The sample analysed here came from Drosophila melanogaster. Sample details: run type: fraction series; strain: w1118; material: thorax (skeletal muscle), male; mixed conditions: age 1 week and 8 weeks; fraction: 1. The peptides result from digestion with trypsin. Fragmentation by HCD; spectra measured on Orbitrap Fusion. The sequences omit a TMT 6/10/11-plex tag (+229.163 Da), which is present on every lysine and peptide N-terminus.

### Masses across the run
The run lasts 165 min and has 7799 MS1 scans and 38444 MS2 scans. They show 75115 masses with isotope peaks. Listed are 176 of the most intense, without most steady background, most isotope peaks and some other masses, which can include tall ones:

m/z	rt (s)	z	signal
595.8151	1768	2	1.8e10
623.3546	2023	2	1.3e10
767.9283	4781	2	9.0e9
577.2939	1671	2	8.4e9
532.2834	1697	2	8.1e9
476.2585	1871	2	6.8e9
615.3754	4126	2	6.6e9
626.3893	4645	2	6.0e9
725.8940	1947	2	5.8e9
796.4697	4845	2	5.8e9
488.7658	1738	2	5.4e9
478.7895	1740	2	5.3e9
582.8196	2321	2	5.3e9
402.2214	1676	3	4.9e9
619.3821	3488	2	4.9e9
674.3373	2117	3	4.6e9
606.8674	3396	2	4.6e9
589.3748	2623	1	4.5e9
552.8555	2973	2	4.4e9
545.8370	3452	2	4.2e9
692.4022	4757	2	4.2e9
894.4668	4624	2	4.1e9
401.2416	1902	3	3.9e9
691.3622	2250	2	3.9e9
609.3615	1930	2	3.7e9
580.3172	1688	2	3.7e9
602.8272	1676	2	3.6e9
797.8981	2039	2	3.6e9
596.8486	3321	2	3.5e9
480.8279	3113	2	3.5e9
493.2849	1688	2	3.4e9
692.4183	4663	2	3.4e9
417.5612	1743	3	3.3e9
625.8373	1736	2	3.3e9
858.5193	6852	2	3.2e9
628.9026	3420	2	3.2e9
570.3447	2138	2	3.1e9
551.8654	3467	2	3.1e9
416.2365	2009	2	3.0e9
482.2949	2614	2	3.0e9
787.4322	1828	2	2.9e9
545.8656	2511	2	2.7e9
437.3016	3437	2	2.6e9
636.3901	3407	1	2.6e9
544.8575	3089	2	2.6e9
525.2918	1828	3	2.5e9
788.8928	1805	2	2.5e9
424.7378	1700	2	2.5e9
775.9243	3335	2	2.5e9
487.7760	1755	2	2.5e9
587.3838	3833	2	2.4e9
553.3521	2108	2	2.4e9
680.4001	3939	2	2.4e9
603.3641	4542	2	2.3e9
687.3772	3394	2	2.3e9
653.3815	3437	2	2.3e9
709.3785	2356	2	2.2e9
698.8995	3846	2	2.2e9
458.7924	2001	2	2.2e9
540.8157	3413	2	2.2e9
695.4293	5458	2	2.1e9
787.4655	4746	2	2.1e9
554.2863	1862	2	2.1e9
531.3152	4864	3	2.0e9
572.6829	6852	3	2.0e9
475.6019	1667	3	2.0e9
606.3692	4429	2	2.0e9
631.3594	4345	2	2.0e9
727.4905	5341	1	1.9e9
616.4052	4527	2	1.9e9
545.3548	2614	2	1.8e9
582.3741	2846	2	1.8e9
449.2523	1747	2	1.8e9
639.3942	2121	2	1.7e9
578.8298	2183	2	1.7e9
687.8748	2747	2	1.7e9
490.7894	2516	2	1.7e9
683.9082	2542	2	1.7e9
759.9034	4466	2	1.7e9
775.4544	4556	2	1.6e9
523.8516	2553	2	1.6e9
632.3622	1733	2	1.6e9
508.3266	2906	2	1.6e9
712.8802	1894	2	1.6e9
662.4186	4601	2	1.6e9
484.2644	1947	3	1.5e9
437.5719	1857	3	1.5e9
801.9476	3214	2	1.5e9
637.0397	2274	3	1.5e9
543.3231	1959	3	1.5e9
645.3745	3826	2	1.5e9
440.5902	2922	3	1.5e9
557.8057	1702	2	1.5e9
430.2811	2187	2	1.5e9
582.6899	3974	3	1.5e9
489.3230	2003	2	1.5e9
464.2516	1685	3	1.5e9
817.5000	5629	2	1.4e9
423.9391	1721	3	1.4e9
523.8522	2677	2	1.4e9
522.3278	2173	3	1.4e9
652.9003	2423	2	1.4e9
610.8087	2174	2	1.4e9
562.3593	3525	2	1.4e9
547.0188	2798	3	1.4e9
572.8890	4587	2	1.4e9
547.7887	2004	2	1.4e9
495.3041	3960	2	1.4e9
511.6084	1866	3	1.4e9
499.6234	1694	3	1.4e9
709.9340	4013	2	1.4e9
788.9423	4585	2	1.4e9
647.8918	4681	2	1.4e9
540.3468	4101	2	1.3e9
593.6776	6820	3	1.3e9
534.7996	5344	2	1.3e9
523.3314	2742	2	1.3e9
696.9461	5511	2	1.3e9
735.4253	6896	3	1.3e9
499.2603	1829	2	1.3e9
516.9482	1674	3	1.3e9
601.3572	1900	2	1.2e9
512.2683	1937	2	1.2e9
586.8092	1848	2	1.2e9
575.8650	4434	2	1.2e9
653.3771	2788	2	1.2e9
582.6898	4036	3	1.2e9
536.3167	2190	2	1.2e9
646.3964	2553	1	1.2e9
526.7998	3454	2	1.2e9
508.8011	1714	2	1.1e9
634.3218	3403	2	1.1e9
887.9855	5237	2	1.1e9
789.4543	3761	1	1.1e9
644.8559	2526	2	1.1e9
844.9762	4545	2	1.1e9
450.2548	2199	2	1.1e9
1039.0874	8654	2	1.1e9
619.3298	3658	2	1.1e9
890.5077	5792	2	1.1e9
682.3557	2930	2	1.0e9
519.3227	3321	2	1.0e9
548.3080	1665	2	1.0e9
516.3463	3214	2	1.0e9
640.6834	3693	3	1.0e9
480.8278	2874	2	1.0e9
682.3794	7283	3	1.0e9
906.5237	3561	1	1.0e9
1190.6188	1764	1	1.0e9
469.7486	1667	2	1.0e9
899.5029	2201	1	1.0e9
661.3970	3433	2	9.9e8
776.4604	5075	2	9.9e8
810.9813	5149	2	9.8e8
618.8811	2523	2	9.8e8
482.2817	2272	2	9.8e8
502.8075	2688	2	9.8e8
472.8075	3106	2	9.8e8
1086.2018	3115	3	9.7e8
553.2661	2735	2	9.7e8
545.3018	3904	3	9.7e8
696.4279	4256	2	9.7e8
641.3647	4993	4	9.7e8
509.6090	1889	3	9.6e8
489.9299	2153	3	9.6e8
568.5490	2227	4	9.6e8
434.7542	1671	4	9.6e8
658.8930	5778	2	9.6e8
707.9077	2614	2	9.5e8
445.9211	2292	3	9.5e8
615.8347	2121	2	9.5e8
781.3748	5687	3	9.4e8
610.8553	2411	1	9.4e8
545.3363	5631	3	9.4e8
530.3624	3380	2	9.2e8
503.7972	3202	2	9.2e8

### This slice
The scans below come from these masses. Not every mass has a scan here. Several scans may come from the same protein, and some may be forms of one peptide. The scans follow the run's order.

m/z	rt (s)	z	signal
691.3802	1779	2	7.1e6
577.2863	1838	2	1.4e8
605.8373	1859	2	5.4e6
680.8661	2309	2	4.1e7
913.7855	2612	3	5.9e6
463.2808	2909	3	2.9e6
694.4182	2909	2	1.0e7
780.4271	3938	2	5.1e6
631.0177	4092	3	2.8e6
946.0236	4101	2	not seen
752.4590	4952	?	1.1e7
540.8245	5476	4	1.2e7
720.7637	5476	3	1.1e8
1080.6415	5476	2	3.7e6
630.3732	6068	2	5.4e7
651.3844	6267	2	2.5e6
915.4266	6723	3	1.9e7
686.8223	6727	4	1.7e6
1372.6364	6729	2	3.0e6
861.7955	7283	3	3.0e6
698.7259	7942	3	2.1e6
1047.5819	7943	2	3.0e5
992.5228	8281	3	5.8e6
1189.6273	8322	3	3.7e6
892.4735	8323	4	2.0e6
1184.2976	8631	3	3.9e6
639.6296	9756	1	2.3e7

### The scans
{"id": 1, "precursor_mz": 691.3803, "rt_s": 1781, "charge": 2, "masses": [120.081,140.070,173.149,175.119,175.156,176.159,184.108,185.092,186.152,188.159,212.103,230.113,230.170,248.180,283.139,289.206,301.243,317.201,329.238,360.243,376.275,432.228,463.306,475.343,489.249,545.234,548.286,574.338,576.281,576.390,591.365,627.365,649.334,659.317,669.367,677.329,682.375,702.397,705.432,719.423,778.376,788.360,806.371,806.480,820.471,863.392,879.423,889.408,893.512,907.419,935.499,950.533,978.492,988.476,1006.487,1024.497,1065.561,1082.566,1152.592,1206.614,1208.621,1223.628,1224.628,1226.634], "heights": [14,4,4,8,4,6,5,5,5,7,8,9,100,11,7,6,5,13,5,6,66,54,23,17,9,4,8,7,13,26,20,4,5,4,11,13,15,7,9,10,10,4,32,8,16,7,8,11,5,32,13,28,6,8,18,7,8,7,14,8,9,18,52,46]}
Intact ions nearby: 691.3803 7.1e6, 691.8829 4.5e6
Fragment annotation:
* 376.275 = y1
* 475.343 = y2
* 576.390 = y3
* 705.432 = y4
* 806.480 = y5
* 893.512 = y6
* 950.533 = y7
* 1065.561 = y8
* 317.201 = b1
* 432.228 = b2
* 489.249 = b3
* 576.281 = b4
* 677.329 = b5
* 806.371 = b6
* 907.419 = b7
* 1006.487 = b8
* 659.317 = b5-H2O
* 788.360 = b6-H2O
* 889.408 = b7-H2O
* 988.476 = b8-H2O
* 289.206 = a1
* 548.286 = a4
* 649.334 = a5
* 778.376 = a6
* 879.423 = a7
* 978.492 = a8
* 682.375 = parent-H2O^2
* 230.170 = whole tag
Call: SDGSTETVK
Probability: 99%
From: Dihydrolipoyl dehydrogenase (Dld, Q9VVL7)

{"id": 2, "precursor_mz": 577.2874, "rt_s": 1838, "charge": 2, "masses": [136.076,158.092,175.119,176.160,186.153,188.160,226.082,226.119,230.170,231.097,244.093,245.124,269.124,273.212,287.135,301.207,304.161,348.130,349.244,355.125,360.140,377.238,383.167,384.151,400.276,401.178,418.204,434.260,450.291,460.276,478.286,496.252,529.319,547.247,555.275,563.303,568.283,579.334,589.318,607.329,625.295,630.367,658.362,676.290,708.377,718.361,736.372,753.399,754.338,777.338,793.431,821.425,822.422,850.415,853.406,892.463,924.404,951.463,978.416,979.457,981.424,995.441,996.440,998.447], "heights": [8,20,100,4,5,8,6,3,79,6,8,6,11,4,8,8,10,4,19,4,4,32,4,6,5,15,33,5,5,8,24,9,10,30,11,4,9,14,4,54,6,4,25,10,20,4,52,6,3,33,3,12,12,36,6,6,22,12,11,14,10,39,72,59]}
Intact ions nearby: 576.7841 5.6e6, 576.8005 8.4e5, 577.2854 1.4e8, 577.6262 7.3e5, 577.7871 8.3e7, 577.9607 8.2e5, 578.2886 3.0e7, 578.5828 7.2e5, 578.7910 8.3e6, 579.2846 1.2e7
Fragment annotation:
* 175.119 = y1
* 304.161 = y2
* 418.204 = y3
* 547.247 = y4
* 676.290 = y5
* 777.338 = y6
* 377.238 = b1
* 478.286 = b2
* 607.329 = b3
* 736.372 = b4
* 850.415 = b5
* 979.457 = b6
* 158.092 = y1-NH3
* 287.135 = y2-NH3
* 401.178 = y3-NH3
* 460.276 = b2-H2O
* 589.318 = b3-H2O
* 718.361 = b4-H2O
* 349.244 = a1
* 450.291 = a2
* 579.334 = a3
* 708.377 = a4
* 822.422 = a5
* 951.463 = a6
* 568.283 = parent-H2O^2
* 226.082 = int(EN-H2O)
* 231.097 = int(TE)
* 244.093 = int(EN)
* 360.140 = int(TEE)
* 230.170 = whole tag
Call: FTEENER
Probability: 99%
From: Vesicular acetylcholine transporter (VAChT, O17444)
Likely co-fragmented peptide: AVEEYASR (2+), giving b2 400.276, y4 496.252, b3 529.319, y5 625.295, b4 658.362, y6 754.338, b5 821.425, y7 853.406, b6 892.463

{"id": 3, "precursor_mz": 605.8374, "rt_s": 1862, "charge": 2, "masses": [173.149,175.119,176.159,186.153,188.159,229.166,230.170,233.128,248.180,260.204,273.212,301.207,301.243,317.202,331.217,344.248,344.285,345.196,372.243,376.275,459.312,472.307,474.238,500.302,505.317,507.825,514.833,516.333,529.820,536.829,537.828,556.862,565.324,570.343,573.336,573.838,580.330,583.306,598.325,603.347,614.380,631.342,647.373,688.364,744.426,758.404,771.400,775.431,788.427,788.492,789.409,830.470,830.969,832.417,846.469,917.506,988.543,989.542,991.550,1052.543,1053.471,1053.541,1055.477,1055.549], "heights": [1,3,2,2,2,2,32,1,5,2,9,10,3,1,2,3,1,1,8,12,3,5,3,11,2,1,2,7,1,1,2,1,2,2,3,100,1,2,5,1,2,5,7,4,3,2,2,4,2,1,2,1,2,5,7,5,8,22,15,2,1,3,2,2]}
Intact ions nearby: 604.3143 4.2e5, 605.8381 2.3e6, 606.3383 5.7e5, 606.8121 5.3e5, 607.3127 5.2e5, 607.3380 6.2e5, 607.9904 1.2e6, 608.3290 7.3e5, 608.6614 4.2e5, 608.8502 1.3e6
Fragment annotation:
* 376.275 = y1
* 580.330 = y3
* 301.207 = b1
* 372.243 = b2
* 500.302 = b3
* 631.342 = b4
* 688.364 = b5
* 459.312 = y2-CH4SO
* 516.333 = y3-CH4SO
* 647.373 = y4-CH4SO
* 775.431 = y5-CH4SO
* 846.469 = y6-CH4SO
* 771.400 = b6-CH4SO
* 273.212 = a1
* 344.248 = a2
* 472.307 = a3
* 603.347 = a4
* 573.838 = parent-CH4SO^2
* 230.170 = whole tag
Call: AAQMGM[Oxidation]K
Probability: 99%
From: Dihydrolipoyl dehydrogenase (Dld, Q9VVL7)

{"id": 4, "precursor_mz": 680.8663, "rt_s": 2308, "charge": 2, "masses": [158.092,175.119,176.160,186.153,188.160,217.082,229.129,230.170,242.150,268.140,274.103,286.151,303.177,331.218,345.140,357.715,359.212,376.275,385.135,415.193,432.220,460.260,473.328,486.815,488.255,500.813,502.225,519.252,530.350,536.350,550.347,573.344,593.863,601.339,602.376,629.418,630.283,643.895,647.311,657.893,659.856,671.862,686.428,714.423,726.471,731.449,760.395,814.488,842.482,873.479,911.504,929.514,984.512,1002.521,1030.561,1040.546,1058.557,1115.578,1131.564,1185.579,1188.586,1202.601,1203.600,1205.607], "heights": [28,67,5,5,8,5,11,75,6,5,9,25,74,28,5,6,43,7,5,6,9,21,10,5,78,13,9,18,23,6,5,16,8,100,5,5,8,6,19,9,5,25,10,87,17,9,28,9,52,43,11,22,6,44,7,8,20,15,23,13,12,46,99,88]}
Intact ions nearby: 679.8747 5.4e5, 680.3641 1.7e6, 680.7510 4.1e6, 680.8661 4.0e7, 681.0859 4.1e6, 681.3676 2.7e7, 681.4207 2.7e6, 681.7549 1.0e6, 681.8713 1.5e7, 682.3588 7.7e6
Fragment annotation:
* 175.119 = y1
* 303.177 = y3
* 432.220 = y4
* 519.252 = y5
* 647.311 = y6
* 760.395 = y7
* 873.479 = y8
* 1002.521 = y9
* 359.212 = b1
* 488.255 = b2
* 601.339 = b3
* 714.423 = b4
* 842.482 = b5
* 929.514 = b6
* 1058.557 = b7
* 1115.578 = b8
* 158.092 = y1-NH3
* 229.129 = y2-NH3
* 286.151 = y3-NH3
* 415.193 = y4-NH3
* 502.225 = y5-NH3
* 630.283 = y6-NH3
* 984.512 = y9-H2O
* 911.504 = b6-H2O
* 1040.546 = b7-H2O
* 331.218 = a1
* 460.260 = a2
* 573.344 = a3
* 686.428 = a4
* 814.488 = a5
* 1030.561 = a7
* 671.862 = parent-H2O^2
* 217.082 = int(SE)
* 242.150 = int(LQ)
* 274.103 = int(SEG)
* 345.140 = int(QSE)
* 230.170 = whole tag
Call: EELLQSEGAR
Probability: 99%
From: Protein hook (hook, Q24185)

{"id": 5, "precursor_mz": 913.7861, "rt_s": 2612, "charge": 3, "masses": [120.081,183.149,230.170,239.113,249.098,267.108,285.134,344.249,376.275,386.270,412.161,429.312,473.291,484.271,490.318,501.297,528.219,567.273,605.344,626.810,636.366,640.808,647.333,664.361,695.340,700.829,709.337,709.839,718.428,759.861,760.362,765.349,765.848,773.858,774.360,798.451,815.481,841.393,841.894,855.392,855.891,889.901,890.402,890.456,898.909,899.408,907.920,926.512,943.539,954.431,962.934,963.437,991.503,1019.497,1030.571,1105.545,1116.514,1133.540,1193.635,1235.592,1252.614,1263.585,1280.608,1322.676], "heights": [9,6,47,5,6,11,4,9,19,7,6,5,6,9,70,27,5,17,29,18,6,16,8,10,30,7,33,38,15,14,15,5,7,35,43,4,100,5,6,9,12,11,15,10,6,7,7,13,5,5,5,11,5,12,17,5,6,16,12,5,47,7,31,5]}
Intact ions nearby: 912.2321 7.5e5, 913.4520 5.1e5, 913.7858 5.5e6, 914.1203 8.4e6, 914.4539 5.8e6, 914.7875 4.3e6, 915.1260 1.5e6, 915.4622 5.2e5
Fragment annotation:
* 376.275 = y1
* 490.318 = y2
* 605.344 = y3
* 718.428 = y4
* 815.481 = y5
* 943.539 = y6
* 1030.571 = y7
* 1193.635 = y8
* 1322.676 = y9
* 386.270 = b1
* 501.297 = b2
* 664.361 = b3
* 890.456 = b5
* 1019.497 = b6
* 1133.540 = b8
* 567.273 = b8^2
* 1280.608 = b9
* 640.808 = b9^2
* 709.337 = b10^2
* 773.858 = b11^2
* 855.392 = b12^2
* 898.909 = b13^2
* 962.934 = b14^2
* 473.291 = y2-NH3
* 798.451 = y5-NH3
* 926.512 = y6-NH3
* 484.271 = b2-NH3
* 647.333 = b3-NH3
* 1116.514 = b8-NH3
* 1263.585 = b9-NH3
* 700.829 = b10-NH3^2
* 765.349 = b11-NH3^2
* 889.901 = b13-H2O^2
* 636.366 = a3
* 991.503 = a6
* 1105.545 = a8
* 1252.614 = a9
* 239.113 = int(HE-CO)
* 249.098 = int(HE-H2O)
* 267.108 = int(HE)
* 285.134 = int(FH)
* 120.081 = immonium F
* 230.170 = whole tag
* 709.839 = b10^2 isotope
* 765.848 = b11-NH3^2 isotope
* 774.360 = b11^2 isotope
* 855.891 = b12^2 isotope
* 890.402 = b13-H2O^2 isotope
* 899.408 = b13^2 isotope
* 963.437 = b14^2 isotope
Call: RDYPEEGGFHEYSQPLDNK
Probability: 99%
From: Neuroglian (Nrg, P20241)

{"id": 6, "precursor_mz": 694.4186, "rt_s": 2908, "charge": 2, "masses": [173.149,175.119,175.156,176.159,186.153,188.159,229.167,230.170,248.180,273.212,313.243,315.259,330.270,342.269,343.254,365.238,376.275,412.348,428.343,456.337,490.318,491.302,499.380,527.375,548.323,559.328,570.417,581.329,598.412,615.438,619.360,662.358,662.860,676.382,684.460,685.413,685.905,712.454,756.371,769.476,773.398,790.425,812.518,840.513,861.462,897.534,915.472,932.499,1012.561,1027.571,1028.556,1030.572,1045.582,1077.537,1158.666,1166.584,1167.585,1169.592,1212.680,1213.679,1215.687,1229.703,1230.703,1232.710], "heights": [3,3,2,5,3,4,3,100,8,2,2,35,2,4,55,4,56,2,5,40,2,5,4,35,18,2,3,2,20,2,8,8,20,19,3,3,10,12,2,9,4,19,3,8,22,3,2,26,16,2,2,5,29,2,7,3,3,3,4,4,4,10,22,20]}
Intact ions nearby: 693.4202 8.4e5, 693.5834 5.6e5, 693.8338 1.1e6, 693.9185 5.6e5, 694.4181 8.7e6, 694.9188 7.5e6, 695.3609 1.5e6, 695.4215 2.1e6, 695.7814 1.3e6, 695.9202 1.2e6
Fragment annotation:
* 376.275 = y1
* 491.302 = y2
* 548.323 = y3
* 619.360 = y4
* 676.382 = y5
* 790.425 = y6
* 861.462 = y7
* 932.499 = y8
* 1045.582 = y9
* 343.254 = b1
* 456.337 = b2
* 527.375 = b3
* 598.412 = b4
* 712.454 = b5
* 769.476 = b6
* 840.513 = b7
* 897.534 = b8
* 1012.561 = b9
* 773.398 = y6-NH3
* 915.472 = y8-NH3
* 1027.571 = y9-H2O
* 1028.556 = y9-NH3
* 315.259 = a1
* 428.343 = a2
* 499.380 = a3
* 570.417 = a4
* 684.460 = a5
* 812.518 = a7
* 685.413 = parent-H2O^2
* 685.905 = parent-NH3^2
* 230.170 = whole tag
Call: ILAANGAGDK
Probability: 99%
From: Protein arginine N-methyltransferase 7 (Art7, Q9W1V1)

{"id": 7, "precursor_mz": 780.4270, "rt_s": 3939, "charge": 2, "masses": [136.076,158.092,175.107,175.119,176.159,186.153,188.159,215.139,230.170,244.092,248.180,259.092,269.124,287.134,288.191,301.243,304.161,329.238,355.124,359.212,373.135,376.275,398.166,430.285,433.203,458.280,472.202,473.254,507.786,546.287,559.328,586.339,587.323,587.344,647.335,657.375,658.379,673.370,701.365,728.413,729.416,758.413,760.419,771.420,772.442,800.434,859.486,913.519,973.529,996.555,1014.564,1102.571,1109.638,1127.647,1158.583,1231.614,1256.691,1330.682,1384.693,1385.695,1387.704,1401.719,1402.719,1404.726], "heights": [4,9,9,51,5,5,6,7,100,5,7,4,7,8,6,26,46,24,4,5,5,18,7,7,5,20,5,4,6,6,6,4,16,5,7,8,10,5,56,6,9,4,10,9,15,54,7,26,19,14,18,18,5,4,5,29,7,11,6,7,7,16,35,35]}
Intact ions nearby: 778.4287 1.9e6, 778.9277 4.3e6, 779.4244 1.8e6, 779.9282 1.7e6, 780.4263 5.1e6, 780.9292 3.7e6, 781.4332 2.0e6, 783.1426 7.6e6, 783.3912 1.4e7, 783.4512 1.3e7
Fragment annotation:
* 175.119 = y1
* 304.161 = y2
* 433.203 = y3
* 546.287 = y4
* 647.335 = y5
* 760.419 = y6
* 859.486 = y7
* 973.529 = y8
* 1102.571 = y9
* 1231.614 = y10
* 329.238 = b1
* 458.280 = b2
* 587.323 = b3
* 701.365 = b4
* 800.434 = b5
* 913.519 = b6
* 1014.564 = b7
* 1127.647 = b8
* 1256.691 = b9
* 158.092 = y1-NH3
* 287.134 = y2-NH3
* 996.555 = b7-H2O
* 1109.638 = b8-H2O
* 301.243 = a1
* 430.285 = a2
* 559.328 = a3
* 673.370 = a4
* 772.442 = a5
* 771.420 = parent-H2O^2
* 215.139 = int(LT)
* 244.092 = int(EN)
* 259.092 = int(EE)
* 355.124 = int(EEN-H2O)
* 373.135 = int(EEN)
* 472.202 = int(EENV)
* 230.170 = whole tag
Call: VEENVLTLEER
Probability: 99%
From: Carboxylic ester hydrolase (alpha-Est7, Q9VIB5)

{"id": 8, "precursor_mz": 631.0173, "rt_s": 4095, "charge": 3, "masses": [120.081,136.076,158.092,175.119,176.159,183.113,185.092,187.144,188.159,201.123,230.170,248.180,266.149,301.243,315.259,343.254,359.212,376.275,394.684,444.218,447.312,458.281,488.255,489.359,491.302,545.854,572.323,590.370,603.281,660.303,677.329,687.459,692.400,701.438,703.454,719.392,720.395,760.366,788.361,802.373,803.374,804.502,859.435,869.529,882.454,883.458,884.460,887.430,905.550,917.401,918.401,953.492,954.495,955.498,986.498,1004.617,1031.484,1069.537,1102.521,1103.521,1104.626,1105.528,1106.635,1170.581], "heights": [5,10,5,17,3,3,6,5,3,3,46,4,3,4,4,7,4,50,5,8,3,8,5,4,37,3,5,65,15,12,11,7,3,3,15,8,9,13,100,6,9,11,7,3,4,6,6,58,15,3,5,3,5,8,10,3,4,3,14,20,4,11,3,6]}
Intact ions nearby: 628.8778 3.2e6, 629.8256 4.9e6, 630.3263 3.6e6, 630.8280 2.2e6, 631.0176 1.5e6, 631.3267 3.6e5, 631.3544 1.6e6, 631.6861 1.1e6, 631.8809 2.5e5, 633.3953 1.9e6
Fragment annotation:
* 376.275 = y1
* 491.302 = y2
* 590.370 = y3
* 703.454 = y4
* 804.502 = y5
* 905.550 = y6
* 1004.617 = y7
* 359.212 = b1
* 488.255 = b2
* 603.281 = b3
* 660.303 = b4
* 788.361 = b5
* 887.430 = b6
* 986.498 = b7
* 1069.537 = b8-H2O
* 1170.581 = b9-H2O
* 760.366 = a5
* 859.435 = a6
* 183.113 = int(VT-H2O)
* 201.123 = int(VT)
* 230.170 = whole tag
Call: EEDGQVVTTIVDK
Probability: 99%
From: RH26533p (Dmel\CG31769, Q8SZK5)
Likely co-fragmented peptide: LDNFYAMR (2+), giving y1 175.119, b2 458.281, b3 572.323, b4 719.392, b5 882.454, b6 953.492

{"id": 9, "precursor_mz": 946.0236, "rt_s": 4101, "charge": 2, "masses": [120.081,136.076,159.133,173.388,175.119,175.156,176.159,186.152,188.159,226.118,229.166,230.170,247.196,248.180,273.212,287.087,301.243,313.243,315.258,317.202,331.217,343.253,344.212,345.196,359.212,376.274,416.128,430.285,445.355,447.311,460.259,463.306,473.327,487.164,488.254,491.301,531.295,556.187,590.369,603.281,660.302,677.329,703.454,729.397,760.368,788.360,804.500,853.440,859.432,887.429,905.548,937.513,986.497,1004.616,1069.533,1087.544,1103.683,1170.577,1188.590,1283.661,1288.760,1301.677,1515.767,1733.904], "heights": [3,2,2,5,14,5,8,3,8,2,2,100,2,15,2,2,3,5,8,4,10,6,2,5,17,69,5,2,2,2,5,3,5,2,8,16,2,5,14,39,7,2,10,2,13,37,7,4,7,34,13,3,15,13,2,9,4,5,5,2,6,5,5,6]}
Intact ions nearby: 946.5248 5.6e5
The same neutral mass as scan 8, in a different charge state and at about the same time. Shared peaks include that scan's b7, y1, y2, y3, y4, y5, y6 and y7.
Fragment annotation:
* 376.274 = y1
* 491.301 = y2
* 590.369 = y3
* 703.454 = y4
* 804.500 = y5
* 905.548 = y6
* 1004.616 = y7
* 1103.683 = y8
* 1288.760 = y10
* 359.212 = b1
* 488.254 = b2
* 603.281 = b3
* 660.302 = b4
* 788.360 = b5
* 887.429 = b6
* 986.497 = b7
* 1087.544 = b8
* 1188.590 = b9
* 1301.677 = b10
* 1515.767 = b12
* 1069.533 = b8-H2O
* 1170.577 = b9-H2O
* 1283.661 = b10-H2O
* 331.217 = a1
* 460.259 = a2
* 760.368 = a5
* 859.432 = a6
* 937.513 = parent-NH3^2
* 230.170 = whole tag
Call: EEDGQVVTTIVDK
Probability: 99%
From: RH26533p (Dmel\CG31769, Q8SZK5)

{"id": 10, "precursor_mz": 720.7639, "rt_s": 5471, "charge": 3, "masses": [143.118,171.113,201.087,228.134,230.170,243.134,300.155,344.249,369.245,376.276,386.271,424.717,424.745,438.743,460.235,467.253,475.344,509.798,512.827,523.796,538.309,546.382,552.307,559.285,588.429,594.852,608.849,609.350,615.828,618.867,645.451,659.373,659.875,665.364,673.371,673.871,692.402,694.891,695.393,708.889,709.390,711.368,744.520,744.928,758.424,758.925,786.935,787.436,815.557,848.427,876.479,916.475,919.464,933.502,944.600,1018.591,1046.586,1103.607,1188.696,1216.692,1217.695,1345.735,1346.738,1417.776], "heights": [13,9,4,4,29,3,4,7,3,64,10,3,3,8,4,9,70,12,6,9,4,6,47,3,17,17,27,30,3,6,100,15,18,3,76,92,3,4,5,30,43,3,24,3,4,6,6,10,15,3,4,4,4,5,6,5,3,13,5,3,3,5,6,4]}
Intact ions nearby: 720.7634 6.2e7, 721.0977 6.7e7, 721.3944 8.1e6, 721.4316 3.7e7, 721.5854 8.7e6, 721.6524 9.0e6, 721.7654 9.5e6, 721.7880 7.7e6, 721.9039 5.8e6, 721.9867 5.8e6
Fragment annotation:
* 376.276 = y1
* 475.344 = y2
* 588.429 = y3
* 645.451 = y4
* 744.520 = y5
* 815.557 = y6
* 944.600 = y7
* 386.271 = b1
* 876.479 = b5
* 438.743 = b5^2
* 933.502 = b6
* 467.253 = b6^2
* 1046.586 = b7
* 523.796 = b7^2
* 1103.607 = b8
* 552.307 = b8^2
* 1216.692 = b9
* 608.849 = b9^2
* 1345.735 = b10
* 673.371 = b10^2
* 708.889 = b11^2
* 758.424 = b12^2
* 786.935 = b13^2
* 916.475 = b6-NH3
* 1018.591 = a7
* 1188.696 = a9
* 143.118 = int(GL-CO)
* 171.113 = int(GL)
* 201.087 = int(EA)
* 228.134 = int(GLG)
* 243.134 = int(LE)
* 300.155 = int(EGL)
* 230.170 = whole tag
* 609.350 = b9^2 isotope
* 673.871 = b10^2 isotope
* 709.390 = b11^2 isotope
* 758.925 = b12^2 isotope
* 787.436 = b13^2 isotope
* 1217.695 = b9 isotope
* 1346.738 = b10 isotope
Call: RPYTEGLGLEAVGIVK
Probability: 99%
From: Dihydrolipoyl dehydrogenase (Dld, Q9VVL7)

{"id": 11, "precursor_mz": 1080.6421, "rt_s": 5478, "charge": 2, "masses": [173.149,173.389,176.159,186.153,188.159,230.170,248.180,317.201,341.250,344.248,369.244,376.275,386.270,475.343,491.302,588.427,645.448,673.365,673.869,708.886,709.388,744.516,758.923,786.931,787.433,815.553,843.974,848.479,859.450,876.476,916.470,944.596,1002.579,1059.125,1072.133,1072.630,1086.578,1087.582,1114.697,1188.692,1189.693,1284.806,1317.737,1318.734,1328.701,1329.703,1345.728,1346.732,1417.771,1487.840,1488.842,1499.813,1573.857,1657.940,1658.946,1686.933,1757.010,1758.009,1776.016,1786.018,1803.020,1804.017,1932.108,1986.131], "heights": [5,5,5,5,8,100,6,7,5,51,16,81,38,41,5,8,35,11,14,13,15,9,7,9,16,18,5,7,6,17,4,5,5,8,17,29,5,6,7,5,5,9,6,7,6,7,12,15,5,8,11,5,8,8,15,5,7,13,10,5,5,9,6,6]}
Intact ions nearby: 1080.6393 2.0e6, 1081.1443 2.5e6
Same neutral mass as scan 10, in a different charge state and at about the same time. Recurring here: that scan's b13^2, y1, y2, y3, y4, y5, y6 and y7.
Fragment annotation:
* 376.275 = y1
* 475.343 = y2
* 588.427 = y3
* 645.448 = y4
* 744.516 = y5
* 815.553 = y6
* 944.596 = y7
* 1114.697 = y9
* 1284.806 = y11
* 386.270 = b1
* 876.476 = b5
* 1345.728 = b10
* 673.365 = b10^2
* 708.886 = b11^2
* 786.931 = b13^2
* 1757.010 = y15-H2O
* 859.450 = b5-NH3
* 916.470 = b6-NH3
* 1086.578 = b8-NH3
* 1328.701 = b10-NH3
* 848.479 = a5
* 1317.737 = a10
* 1072.133 = parent-NH3^2
* 230.170 = whole tag
* 673.869 = b10^2 isotope
* 709.388 = b11^2 isotope
* 787.433 = b13^2 isotope
* 1072.630 = parent-NH3^2 isotope
* 1087.582 = b8-NH3 isotope
* 1318.734 = a10 isotope
* 1329.703 = b10-NH3 isotope
* 1346.732 = b10 isotope
* 1758.009 = y15-H2O isotope
Call: RPYTEGLGLEAVGIVK
Probability: 99%
From: Dihydrolipoyl dehydrogenase (Dld, Q9VVL7)

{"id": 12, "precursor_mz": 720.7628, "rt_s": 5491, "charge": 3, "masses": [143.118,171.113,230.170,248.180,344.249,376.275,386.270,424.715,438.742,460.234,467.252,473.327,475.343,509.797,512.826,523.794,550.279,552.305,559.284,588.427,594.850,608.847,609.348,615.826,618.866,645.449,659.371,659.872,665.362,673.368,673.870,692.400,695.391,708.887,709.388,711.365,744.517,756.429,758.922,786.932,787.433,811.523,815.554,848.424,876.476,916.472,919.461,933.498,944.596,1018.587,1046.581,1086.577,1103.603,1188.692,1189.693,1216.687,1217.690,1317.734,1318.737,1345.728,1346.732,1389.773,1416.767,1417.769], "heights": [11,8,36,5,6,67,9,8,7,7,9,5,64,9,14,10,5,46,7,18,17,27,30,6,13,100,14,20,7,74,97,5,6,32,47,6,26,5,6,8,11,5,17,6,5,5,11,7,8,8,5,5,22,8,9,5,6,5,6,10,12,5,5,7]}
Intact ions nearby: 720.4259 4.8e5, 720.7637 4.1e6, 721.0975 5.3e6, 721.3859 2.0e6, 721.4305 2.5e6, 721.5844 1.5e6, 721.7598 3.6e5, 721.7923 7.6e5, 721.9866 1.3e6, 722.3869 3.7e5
Same neutral mass as scan 11, at another charge and at about the same time. Recurring here: scan 11's b13^2, y1, y2, y3, y4, y5, y6 and y7.
Fragment annotation:
* 376.275 = y1
* 475.343 = y2
* 588.427 = y3
* 645.449 = y4
* 744.517 = y5
* 815.554 = y6
* 944.596 = y7
* 386.270 = b1
* 876.476 = b5
* 438.742 = b5^2
* 933.498 = b6
* 467.252 = b6^2
* 1046.581 = b7
* 523.794 = b7^2
* 1103.603 = b8
* 552.305 = b8^2
* 1216.687 = b9
* 608.847 = b9^2
* 1345.728 = b10
* 673.368 = b10^2
* 1416.767 = b11
* 708.887 = b11^2
* 786.932 = b13^2
* 916.472 = b6-NH3
* 1086.577 = b8-NH3
* 1018.587 = a7
* 1188.692 = a9
* 1317.734 = a10
* 143.118 = int(GL-CO)
* 171.113 = int(GL)
* 230.170 = whole tag
* 609.348 = b9^2 isotope
* 673.870 = b10^2 isotope
* 709.388 = b11^2 isotope
* 787.433 = b13^2 isotope
* 1189.693 = a9 isotope
* 1217.690 = b9 isotope
* 1318.737 = a10 isotope
* 1346.732 = b10 isotope
* 1417.769 = b11 isotope
Call: RPYTEGLGLEAVGIVK
Probability: 99%
From: Dihydrolipoyl dehydrogenase (Dld, Q9VVL7)

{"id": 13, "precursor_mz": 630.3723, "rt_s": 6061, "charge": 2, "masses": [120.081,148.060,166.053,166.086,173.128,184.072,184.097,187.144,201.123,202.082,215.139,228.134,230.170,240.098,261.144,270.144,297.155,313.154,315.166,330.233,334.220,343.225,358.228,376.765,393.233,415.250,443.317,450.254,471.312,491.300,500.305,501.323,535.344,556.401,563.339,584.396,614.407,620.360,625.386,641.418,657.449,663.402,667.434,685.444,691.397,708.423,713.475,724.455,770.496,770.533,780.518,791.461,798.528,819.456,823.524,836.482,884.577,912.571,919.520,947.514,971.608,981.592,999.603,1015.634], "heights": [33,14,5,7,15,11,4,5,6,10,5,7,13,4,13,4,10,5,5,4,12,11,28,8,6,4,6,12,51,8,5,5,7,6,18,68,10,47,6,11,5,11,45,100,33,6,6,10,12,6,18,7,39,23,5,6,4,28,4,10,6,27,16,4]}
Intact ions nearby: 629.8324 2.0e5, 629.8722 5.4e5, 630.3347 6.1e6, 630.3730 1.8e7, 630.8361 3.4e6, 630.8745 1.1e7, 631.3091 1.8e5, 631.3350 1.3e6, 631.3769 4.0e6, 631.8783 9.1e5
Fragment annotation:
* 148.060 = y1
* 261.144 = y2
* 358.228 = b1
* 471.312 = b2
* 584.396 = b3
* 685.444 = b4
* 798.528 = b5
* 912.571 = b6
* 999.603 = b7
* 667.434 = b4-H2O
* 780.518 = b5-H2O
* 981.592 = b7-H2O
* 330.233 = a1
* 443.317 = a2
* 556.401 = a3
* 657.449 = a4
* 770.533 = a5
* 884.577 = a6
* 971.608 = a7
* 173.128 = int(SL-CO)
* 184.072 = int(NS-H2O)
* 187.144 = int(LT-CO)
* 201.123 = int(SL)
* 202.082 = int(NS)
* 215.139 = int(LT)
* 228.134 = int(LN)
* 297.155 = int(LNS-H2O)
* 315.166 = int(LNS)
* 230.170 = whole tag
Call: QLLTLNSLE
Probability: 99%
From: AP complex subunit sigma (AP-2sigma, Q9GQM7)

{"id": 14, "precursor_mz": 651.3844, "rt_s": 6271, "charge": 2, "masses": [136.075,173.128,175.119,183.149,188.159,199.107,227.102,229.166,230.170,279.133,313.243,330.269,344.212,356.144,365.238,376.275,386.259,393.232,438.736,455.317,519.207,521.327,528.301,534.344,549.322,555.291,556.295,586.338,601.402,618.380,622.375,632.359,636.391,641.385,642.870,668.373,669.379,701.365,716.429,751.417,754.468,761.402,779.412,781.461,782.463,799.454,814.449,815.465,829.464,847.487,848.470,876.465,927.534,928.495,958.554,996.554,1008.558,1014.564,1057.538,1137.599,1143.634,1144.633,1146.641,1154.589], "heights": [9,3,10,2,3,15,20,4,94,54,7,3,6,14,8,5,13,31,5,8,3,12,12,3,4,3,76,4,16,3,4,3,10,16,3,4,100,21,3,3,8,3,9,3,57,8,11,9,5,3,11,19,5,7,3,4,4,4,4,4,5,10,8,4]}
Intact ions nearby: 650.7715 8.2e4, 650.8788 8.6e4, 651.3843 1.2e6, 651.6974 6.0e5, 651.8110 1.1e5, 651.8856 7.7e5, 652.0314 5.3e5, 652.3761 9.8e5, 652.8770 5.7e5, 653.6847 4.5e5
Fragment annotation:
* 175.119 = y1
* 601.402 = y5
* 716.429 = y6
* 958.554 = y8
* 344.212 = b1
* 586.338 = b3
* 701.365 = b4
* 814.449 = b5
* 927.534 = b6
* 1014.564 = b7
* 996.554 = b7-H2O
* 642.870 = parent-NH3^2
* 230.170 = whole tag
Call: NLEDLLSIR
Probability: 90%
From: Probable ATP-dependent RNA helicase CG8611 (CG8611, Q86B47)

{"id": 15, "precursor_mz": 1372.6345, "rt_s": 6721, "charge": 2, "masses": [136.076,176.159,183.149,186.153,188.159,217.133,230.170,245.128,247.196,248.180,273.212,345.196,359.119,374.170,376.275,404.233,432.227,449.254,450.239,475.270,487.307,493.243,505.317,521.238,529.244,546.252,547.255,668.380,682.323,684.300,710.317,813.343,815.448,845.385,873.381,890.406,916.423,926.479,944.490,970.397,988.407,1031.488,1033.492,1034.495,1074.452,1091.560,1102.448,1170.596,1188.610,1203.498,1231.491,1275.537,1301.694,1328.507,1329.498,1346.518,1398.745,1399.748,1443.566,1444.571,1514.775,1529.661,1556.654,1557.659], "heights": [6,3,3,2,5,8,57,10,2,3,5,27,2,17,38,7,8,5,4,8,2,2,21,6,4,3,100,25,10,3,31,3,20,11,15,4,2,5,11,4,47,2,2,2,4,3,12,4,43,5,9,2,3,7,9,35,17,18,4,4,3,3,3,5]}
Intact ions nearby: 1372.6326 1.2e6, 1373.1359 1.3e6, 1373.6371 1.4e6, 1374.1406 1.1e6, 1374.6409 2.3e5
Fragment annotation:
* 376.275 = y1
* 505.317 = y2
* 668.380 = y3
* 815.448 = y4
* 944.490 = y5
* 1091.560 = y6
* 1188.610 = y7
* 1301.694 = y8
* 1398.745 = y9
* 345.196 = b1
* 432.227 = b2
* 547.255 = b3
* 710.317 = b4
* 873.381 = b5
* 988.407 = b6
* 1102.448 = b7
* 1231.491 = b8
* 1346.518 = b9
* 1443.566 = b10
* 1556.654 = b11
* 487.307 = y2-H2O
* 926.479 = y5-H2O
* 1170.596 = y7-H2O
* 529.244 = b3-H2O
* 970.397 = b6-H2O
* 1328.507 = b9-H2O
* 1329.498 = b9-NH3
* 404.233 = a2
* 682.323 = a4
* 845.385 = a5
* 1074.452 = a7
* 1203.498 = a8
* 217.133 = int(PF-CO)
* 245.128 = int(PF)
* 359.119 = int(DNE)
* 374.170 = int(PFE)
* 521.238 = int(PFEF)
* 684.300 = int(PFEFY)
* 813.343 = int(PFEFYE)
* 136.076 = immonium Y
* 230.170 = whole tag
* 1399.748 = y9 isotope
* 1444.571 = b10 isotope
* 1557.659 = b11 isotope
Call: DSDYYDNEDPLPFEFYEK
Probability: 99%
From: Endonuclease G inhibitor, isoform A (EndoGI, Q9V3V9)

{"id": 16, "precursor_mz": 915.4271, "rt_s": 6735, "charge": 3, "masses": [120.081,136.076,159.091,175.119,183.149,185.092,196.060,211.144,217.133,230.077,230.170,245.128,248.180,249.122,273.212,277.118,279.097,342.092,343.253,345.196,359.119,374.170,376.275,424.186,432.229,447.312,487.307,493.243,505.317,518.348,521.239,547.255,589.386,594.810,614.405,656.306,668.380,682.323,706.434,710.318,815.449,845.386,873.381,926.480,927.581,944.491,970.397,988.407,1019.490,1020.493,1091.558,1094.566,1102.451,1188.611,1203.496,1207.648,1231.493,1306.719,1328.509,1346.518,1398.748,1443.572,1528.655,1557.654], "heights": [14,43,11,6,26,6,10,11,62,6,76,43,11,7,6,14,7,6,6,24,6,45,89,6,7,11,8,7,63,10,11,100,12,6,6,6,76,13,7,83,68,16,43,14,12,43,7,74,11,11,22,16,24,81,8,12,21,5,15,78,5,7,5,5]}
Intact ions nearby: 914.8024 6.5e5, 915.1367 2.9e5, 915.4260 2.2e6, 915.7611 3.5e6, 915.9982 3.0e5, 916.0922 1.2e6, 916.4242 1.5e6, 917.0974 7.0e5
Same neutral mass as scan 15, at another charge and at about the same time. The peaks in common include that scan's y1, y2, y3, y4, y5, y6, y7 and y9.
Fragment annotation:
* 376.275 = y1
* 505.317 = y2
* 668.380 = y3
* 815.449 = y4
* 944.491 = y5
* 1091.558 = y6
* 1188.611 = y7
* 594.810 = y7^2
* 1398.748 = y9
* 345.196 = b1
* 432.229 = b2
* 547.255 = b3
* 710.318 = b4
* 873.381 = b5
* 988.407 = b6
* 1102.451 = b7
* 1231.493 = b8
* 1346.518 = b9
* 1443.572 = b10
* 487.307 = y2-H2O
* 926.480 = y5-H2O
* 970.397 = b6-H2O
* 1328.509 = b9-H2O
* 682.323 = a4
* 845.386 = a5
* 1203.496 = a8
* 183.149 = int(PL-CO)
* 211.144 = int(PL)
* 217.133 = int(PF-CO)
* 230.077 = int(DN)
* 245.128 = int(PF)
* 249.122 = int(FE-CO)
* 277.118 = int(FE)
* 279.097 = int(DY)
* 359.119 = int(DNE)
* 374.170 = int(PFE)
* 424.186 = int(FEF)
* 521.239 = int(PFEF)
* 120.081 = immonium F
* 136.076 = immonium Y
* 230.170 = whole tag
Call: DSDYYDNEDPLPFEFYEK
Probability: 99%
From: Endonuclease G inhibitor, isoform A (EndoGI, Q9V3V9)

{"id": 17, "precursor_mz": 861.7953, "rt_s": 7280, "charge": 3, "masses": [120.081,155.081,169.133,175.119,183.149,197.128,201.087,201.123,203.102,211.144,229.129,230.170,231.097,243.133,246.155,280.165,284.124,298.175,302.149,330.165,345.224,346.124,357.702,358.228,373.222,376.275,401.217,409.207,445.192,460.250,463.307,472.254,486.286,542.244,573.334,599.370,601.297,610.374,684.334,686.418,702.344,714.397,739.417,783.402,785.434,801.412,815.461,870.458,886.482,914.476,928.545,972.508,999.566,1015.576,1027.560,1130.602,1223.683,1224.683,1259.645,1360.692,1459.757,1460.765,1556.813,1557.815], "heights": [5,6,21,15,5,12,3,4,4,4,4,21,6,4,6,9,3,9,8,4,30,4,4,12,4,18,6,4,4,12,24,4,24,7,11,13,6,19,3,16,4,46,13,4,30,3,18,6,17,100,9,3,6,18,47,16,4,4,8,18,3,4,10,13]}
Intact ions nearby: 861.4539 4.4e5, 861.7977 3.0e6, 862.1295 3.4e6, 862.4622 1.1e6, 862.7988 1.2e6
Fragment annotation:
* 175.119 = y1
* 246.155 = y2
* 345.224 = y3
* 460.250 = y4
* 573.334 = y5
* 686.418 = y6
* 815.461 = y7
* 928.545 = y8
* 1015.576 = y9
* 1130.602 = y10
* 1259.645 = y11
* 1360.692 = y12
* 1459.757 = y13
* 1556.813 = y14
* 358.228 = b1
* 486.286 = b2
* 599.370 = b3
* 714.397 = b4
* 785.434 = b5
* 914.476 = b6
* 1027.560 = b7
* 1223.683 = b9
* 229.129 = y2-NH3
* 886.482 = a6
* 999.566 = a7
* 169.133 = int(PV-CO)
* 183.149 = int(LP-CO)
* 197.128 = int(PV)
* 201.087 = int(AE)
* 201.123 = int(VT)
* 203.102 = int(TE-CO)
* 211.144 = int(LP)
* 231.097 = int(TE)
* 243.133 = int(EL)
* 280.165 = int(PVT-H2O)
* 298.175 = int(PVT)
* 330.165 = int(VTE)
* 346.124 = int(TED)
* 445.192 = int(VTED)
* 542.244 = int(PVTED)
* 230.170 = whole tag
* 1224.683 = b9 isotope
* 1460.765 = y13 isotope
* 1557.815 = y14 isotope
Call: QQIDAELPVTEDSLEIIDVAR
Probability: 99%
From: FHIP family protein CG3558 (CG3558, Q9VQK0)

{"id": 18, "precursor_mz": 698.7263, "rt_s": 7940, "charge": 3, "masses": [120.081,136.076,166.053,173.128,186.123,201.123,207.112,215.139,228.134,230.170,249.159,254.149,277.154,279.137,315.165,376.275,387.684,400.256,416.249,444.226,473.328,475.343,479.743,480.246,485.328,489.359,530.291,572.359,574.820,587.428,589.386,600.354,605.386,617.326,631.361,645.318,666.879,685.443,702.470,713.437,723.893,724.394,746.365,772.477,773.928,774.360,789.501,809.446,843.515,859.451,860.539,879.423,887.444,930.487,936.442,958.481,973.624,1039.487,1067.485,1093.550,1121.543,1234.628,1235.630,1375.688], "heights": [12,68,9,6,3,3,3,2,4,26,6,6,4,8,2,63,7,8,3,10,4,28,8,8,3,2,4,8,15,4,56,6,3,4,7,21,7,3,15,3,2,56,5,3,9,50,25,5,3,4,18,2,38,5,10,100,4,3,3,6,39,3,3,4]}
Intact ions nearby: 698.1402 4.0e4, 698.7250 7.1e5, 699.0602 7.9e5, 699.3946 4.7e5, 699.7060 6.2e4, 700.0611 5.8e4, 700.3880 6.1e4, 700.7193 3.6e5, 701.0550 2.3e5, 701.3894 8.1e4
Fragment annotation:
* 376.275 = y1
* 475.343 = y2
* 589.386 = y3
* 702.470 = y4
* 789.501 = y5
* 860.539 = y6
* 973.624 = y7
* 416.249 = b1
* 530.291 = b2
* 645.318 = b3
* 774.360 = b4
* 887.444 = b5
* 958.481 = b6
* 1121.543 = b7
* 1234.628 = b8
* 572.359 = y3-NH3
* 685.443 = y4-NH3
* 772.477 = y5-NH3
* 843.515 = y6-NH3
* 617.326 = a3
* 746.365 = a4
* 859.451 = a5
* 930.487 = a6
* 1093.550 = a7
* 173.128 = int(SL-CO)
* 201.123 = int(SL)
* 228.134 = int(LN)
* 249.159 = int(YL-CO)
* 277.154 = int(YL)
* 315.165 = int(SLN)
* 136.076 = immonium Y
* 230.170 = whole tag
* 1235.630 = b8 isotope
Call: WNDELAYLASLNVK
Probability: 99%
From: Venom allergen-1 (Ag5r, Q24234)

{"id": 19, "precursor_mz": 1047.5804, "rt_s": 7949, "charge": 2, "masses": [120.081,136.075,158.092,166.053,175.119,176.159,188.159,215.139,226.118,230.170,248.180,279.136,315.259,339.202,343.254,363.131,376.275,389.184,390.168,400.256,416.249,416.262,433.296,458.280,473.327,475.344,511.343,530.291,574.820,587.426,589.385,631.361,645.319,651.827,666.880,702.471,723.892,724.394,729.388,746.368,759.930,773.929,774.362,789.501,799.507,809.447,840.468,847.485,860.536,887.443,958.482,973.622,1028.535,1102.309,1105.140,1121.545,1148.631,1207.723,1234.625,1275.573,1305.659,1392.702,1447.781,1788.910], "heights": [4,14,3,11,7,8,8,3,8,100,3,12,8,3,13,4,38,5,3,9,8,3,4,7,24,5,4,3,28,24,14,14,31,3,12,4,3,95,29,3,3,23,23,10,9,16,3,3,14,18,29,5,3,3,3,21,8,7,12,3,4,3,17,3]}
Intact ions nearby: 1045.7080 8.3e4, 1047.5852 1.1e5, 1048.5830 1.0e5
Same neutral mass as scan 18, at another charge and at about the same time. The peaks in common include scan 18's b8, y1, y2, y3, y4, y5, y6 and y7.
Fragment annotation:
* 376.275 = y1
* 475.344 = y2
* 589.385 = y3
* 702.471 = y4
* 789.501 = y5
* 860.536 = y6
* 973.622 = y7
* 1207.723 = y9
* 416.249 = b1
* 530.291 = b2
* 645.319 = b3
* 774.362 = b4
* 887.443 = b5
* 958.482 = b6
* 1121.545 = b7
* 1234.625 = b8
* 1305.659 = b9
* 1392.702 = b10
* 773.929 = y12-H2O^2
* 746.368 = a4
* 136.075 = immonium Y
* 230.170 = whole tag
Call: WNDELAYLASLNVK
Probability: 99%
From: Venom allergen-1 (Ag5r, Q24234)

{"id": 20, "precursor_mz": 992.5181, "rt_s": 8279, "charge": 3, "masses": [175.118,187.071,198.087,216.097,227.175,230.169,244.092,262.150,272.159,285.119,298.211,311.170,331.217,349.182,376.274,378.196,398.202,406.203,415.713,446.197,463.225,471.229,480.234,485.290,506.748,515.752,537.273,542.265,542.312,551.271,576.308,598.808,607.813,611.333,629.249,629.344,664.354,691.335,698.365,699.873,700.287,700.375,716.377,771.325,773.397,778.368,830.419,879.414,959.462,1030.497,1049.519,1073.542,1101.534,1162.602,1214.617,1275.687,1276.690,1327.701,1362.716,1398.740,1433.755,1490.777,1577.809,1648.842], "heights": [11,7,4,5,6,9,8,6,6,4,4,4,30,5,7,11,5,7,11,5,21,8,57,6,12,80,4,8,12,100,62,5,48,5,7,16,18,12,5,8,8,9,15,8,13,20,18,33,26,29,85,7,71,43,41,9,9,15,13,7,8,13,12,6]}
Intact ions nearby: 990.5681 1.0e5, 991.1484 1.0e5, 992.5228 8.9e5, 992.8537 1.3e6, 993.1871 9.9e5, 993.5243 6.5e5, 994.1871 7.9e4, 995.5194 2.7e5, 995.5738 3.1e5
Fragment annotation:
* 175.118 = y1
* 262.150 = y2
* 349.182 = y3
* 406.203 = y4
* 463.225 = y5
* 576.308 = y6
* 691.335 = y7
* 778.368 = y8
* 879.414 = y9
* 1049.519 = y11
* 1162.602 = y12
* 1275.687 = y13
* 1362.716 = y14
* 1433.755 = y15
* 1490.777 = y16
* 1577.809 = y17
* 1648.842 = y18
* 331.217 = b1
* 485.290 = b3
* 542.312 = b4
* 629.344 = b5
* 716.377 = b6
* 773.397 = b7
* 830.419 = b8
* 959.462 = b9
* 1030.497 = b10
* 1101.534 = b11
* 1214.617 = b12
* 1327.701 = b13
* 1398.740 = b14
* 446.197 = y5-NH3
* 611.333 = b5-H2O
* 698.365 = b6-H2O
* 1073.542 = a11
* 187.071 = int(GE)
* 198.087 = int(ASG-H2O)
* 216.097 = int(ASG)
* 227.175 = int(LL)
* 244.092 = int(GGE)
* 272.159 = int(LAS)
* 298.211 = int(ALL)
* 230.169 = whole tag
* 1276.690 = y13 isotope
Call: TPGGSSGGEAALLASGASLLGLTSDIGGSSR
Probability: 99%
From: IP13792p (Dmel\CG5191, Q9I7I6)

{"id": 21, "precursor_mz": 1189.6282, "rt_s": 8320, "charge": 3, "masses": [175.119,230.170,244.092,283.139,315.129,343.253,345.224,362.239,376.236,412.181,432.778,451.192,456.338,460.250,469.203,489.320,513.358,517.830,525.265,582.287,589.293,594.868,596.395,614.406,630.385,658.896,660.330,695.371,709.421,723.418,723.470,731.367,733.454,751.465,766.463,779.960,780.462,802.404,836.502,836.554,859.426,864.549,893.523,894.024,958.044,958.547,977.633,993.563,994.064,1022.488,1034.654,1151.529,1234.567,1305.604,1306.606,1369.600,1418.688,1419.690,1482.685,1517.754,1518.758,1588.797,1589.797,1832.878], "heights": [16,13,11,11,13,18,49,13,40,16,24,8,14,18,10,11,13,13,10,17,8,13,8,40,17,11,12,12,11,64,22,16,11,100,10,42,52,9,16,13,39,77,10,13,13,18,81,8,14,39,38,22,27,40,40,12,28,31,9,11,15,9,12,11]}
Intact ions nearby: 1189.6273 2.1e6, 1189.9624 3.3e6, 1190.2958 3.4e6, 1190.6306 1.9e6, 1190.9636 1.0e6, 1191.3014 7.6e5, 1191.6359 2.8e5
Fragment annotation:
* 175.119 = y1
* 345.224 = y3
* 460.250 = y4
* 589.293 = y5
* 660.330 = y6
* 731.367 = y7
* 802.404 = y8
* 859.426 = y9
* 1022.488 = y10
* 1151.529 = y11
* 1369.600 = y13
* 1482.685 = y14
* 343.253 = b1
* 456.338 = b2
* 513.358 = b3
* 614.406 = b4
* 751.465 = b5
* 376.236 = b5^2
* 864.549 = b6
* 432.778 = b6^2
* 977.633 = b7
* 489.320 = b7^2
* 1034.654 = b8
* 517.830 = b8^2
* 594.868 = b10^2
* 630.385 = b11^2
* 658.896 = b12^2
* 723.418 = b13^2
* 779.960 = b14^2
* 836.502 = b15^2
* 893.523 = b16^2
* 958.044 = b17^2
* 993.563 = b18^2
* 1234.567 = y12-CH4SO
* 1305.604 = y13-CH4SO
* 1418.688 = y14-CH4SO
* 1517.754 = y15-CH4SO
* 1588.797 = y16-CH4SO
* 1518.758 = y30-H2O^2
* 596.395 = b4-H2O
* 733.454 = b5-H2O
* 723.470 = a5
* 836.554 = a6
* 244.092 = int(NE)
* 283.139 = int(GPGA)
* 315.129 = int(NEA)
* 412.181 = int(PGAGE)
* 525.265 = int(PGAGEL)
* 230.170 = whole tag
* 780.462 = b14^2 isotope
* 894.024 = b16^2 isotope
* 958.547 = b17^2 isotope
* 994.064 = b18^2 isotope
* 1306.606 = y13-CH4SO isotope
* 1419.690 = y14-CH4SO isotope
* 1589.797 = y16-CH4SO isotope
Call: ILGTHIIGPGAGELINEAVLAM[Oxidation]EYGAAAEDVAR
Probability: 99%
From: Dihydrolipoyl dehydrogenase (Dld, Q9VVL7)

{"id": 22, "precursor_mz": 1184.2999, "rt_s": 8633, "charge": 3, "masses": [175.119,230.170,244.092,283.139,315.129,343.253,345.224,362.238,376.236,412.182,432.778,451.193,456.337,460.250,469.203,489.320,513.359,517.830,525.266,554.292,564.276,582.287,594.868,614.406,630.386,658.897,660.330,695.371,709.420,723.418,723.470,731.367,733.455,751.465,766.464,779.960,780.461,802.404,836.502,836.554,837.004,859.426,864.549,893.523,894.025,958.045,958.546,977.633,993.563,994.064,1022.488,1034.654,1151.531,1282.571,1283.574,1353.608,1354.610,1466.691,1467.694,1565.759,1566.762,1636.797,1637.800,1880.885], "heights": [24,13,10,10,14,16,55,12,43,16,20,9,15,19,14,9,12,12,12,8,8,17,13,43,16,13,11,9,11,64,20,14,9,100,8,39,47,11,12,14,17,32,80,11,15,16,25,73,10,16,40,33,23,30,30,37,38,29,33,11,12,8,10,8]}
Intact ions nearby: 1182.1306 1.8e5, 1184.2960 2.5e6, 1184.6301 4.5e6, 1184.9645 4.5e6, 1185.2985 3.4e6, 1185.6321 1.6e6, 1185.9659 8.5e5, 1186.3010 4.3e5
Against scan 21, the neutral mass is about 15.98 Da lighter. Recurring here: scan 21's y3, y4, y6, y7, y8, y9, y10 and y11. Moved by the same mass: that scan's y13 to 1353.608, y14 to 1466.691.
Fragment annotation:
* 175.119 = y1
* 345.224 = y3
* 460.250 = y4
* 660.330 = y6
* 731.367 = y7
* 802.404 = y8
* 859.426 = y9
* 1022.488 = y10
* 1151.531 = y11
* 1282.571 = y12
* 1353.608 = y13
* 1466.691 = y14
* 1565.759 = y15
* 1636.797 = y16
* 343.253 = b1
* 456.337 = b2
* 513.359 = b3
* 614.406 = b4
* 751.465 = b5
* 376.236 = b5^2
* 864.549 = b6
* 432.778 = b6^2
* 977.633 = b7
* 489.320 = b7^2
* 1034.654 = b8
* 517.830 = b8^2
* 594.868 = b10^2
* 630.386 = b11^2
* 658.897 = b12^2
* 723.418 = b13^2
* 779.960 = b14^2
* 836.502 = b15^2
* 893.523 = b16^2
* 958.045 = b17^2
* 993.563 = b18^2
* 733.455 = b5-H2O
* 723.470 = a5
* 836.554 = a6
* 244.092 = int(NE)
* 283.139 = int(GPGA)
* 315.129 = int(NEA)
* 412.182 = int(PGAGE)
* 525.266 = int(PGAGEL)
* 230.170 = whole tag
* 780.461 = b14^2 isotope
* 837.004 = b15^2 isotope
* 894.025 = b16^2 isotope
* 958.546 = b17^2 isotope
* 994.064 = b18^2 isotope
* 1283.574 = y12 isotope
* 1354.610 = y13 isotope
* 1467.694 = y14 isotope
* 1566.762 = y15 isotope
* 1637.800 = y16 isotope
Call: ILGTHIIGPGAGELINEAVLAMEYGAAAEDVAR
Probability: 99%
From: Dihydrolipoyl dehydrogenase (Dld, Q9VVL7)

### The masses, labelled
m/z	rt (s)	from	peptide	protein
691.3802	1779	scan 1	SDGSTETVK	Dld
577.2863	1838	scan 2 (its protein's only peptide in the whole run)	FTEENER	VAChT (rests on one peptide)
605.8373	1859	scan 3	AAQMGM[Oxidation]K	Dld
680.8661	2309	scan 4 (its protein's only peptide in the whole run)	EELLQSEGAR	hook (rests on one peptide)
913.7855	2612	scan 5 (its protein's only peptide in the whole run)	RDYPEEGGFHEYSQPLDNK	Nrg (rests on one peptide)
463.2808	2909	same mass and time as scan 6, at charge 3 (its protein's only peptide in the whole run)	ILAANGAGDK	Art7 (rests on one peptide)
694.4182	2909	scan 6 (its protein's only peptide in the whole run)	ILAANGAGDK	Art7 (rests on one peptide)
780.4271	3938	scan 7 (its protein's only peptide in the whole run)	VEENVLTLEER	alpha-Est7 (rests on one peptide)
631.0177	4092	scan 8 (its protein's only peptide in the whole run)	EEDGQVVTTIVDK	RH26533p (Q8SZK5) (rests on one peptide)
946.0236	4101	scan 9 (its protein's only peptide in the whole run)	EEDGQVVTTIVDK	RH26533p (Q8SZK5) (rests on one peptide)
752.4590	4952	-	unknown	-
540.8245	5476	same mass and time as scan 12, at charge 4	RPYTEGLGLEAVGIVK	Dld
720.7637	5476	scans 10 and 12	RPYTEGLGLEAVGIVK	Dld
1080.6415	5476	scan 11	RPYTEGLGLEAVGIVK	Dld
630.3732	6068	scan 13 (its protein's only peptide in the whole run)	QLLTLNSLE	AP-2sigma (rests on one peptide)
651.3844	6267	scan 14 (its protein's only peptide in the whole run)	NLEDLLSIR	CG8611 (rests on one peptide)
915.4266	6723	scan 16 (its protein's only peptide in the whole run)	DSDYYDNEDPLPFEFYEK	EndoGI (rests on one peptide)
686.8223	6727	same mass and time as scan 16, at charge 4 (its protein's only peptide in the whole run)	DSDYYDNEDPLPFEFYEK	EndoGI (rests on one peptide)
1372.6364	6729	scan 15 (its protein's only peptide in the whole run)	DSDYYDNEDPLPFEFYEK	EndoGI (rests on one peptide)
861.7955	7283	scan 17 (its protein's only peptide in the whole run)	QQIDAELPVTEDSLEIIDVAR	CG3558 (rests on one peptide)
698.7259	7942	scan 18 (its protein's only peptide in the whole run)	WNDELAYLASLNVK	Ag5r (rests on one peptide)
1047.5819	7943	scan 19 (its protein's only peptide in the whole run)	WNDELAYLASLNVK	Ag5r (rests on one peptide)
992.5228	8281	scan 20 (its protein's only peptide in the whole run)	TPGGSSGGEAALLASGASLLGLTSDIGGSSR	IP13792p (Q9I7I6) (rests on one peptide)
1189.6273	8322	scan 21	ILGTHIIGPGAGELINEAVLAM[Oxidation]EYGAAAEDVAR	Dld
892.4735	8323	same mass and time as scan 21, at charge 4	ILGTHIIGPGAGELINEAVLAM[Oxidation]EYGAAAEDVAR	Dld
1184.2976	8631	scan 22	ILGTHIIGPGAGELINEAVLAMEYGAAAEDVAR	Dld
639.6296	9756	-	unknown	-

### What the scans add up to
- Scans 1, 3, 10, 11, 12, 21 and 22: 4 peptides of Dihydrolipoyl dehydrogenase (Dld, Q9VVL7). These scans cover residues 56-62, 163-171, 311-326 and 445-477 of its 504 residues.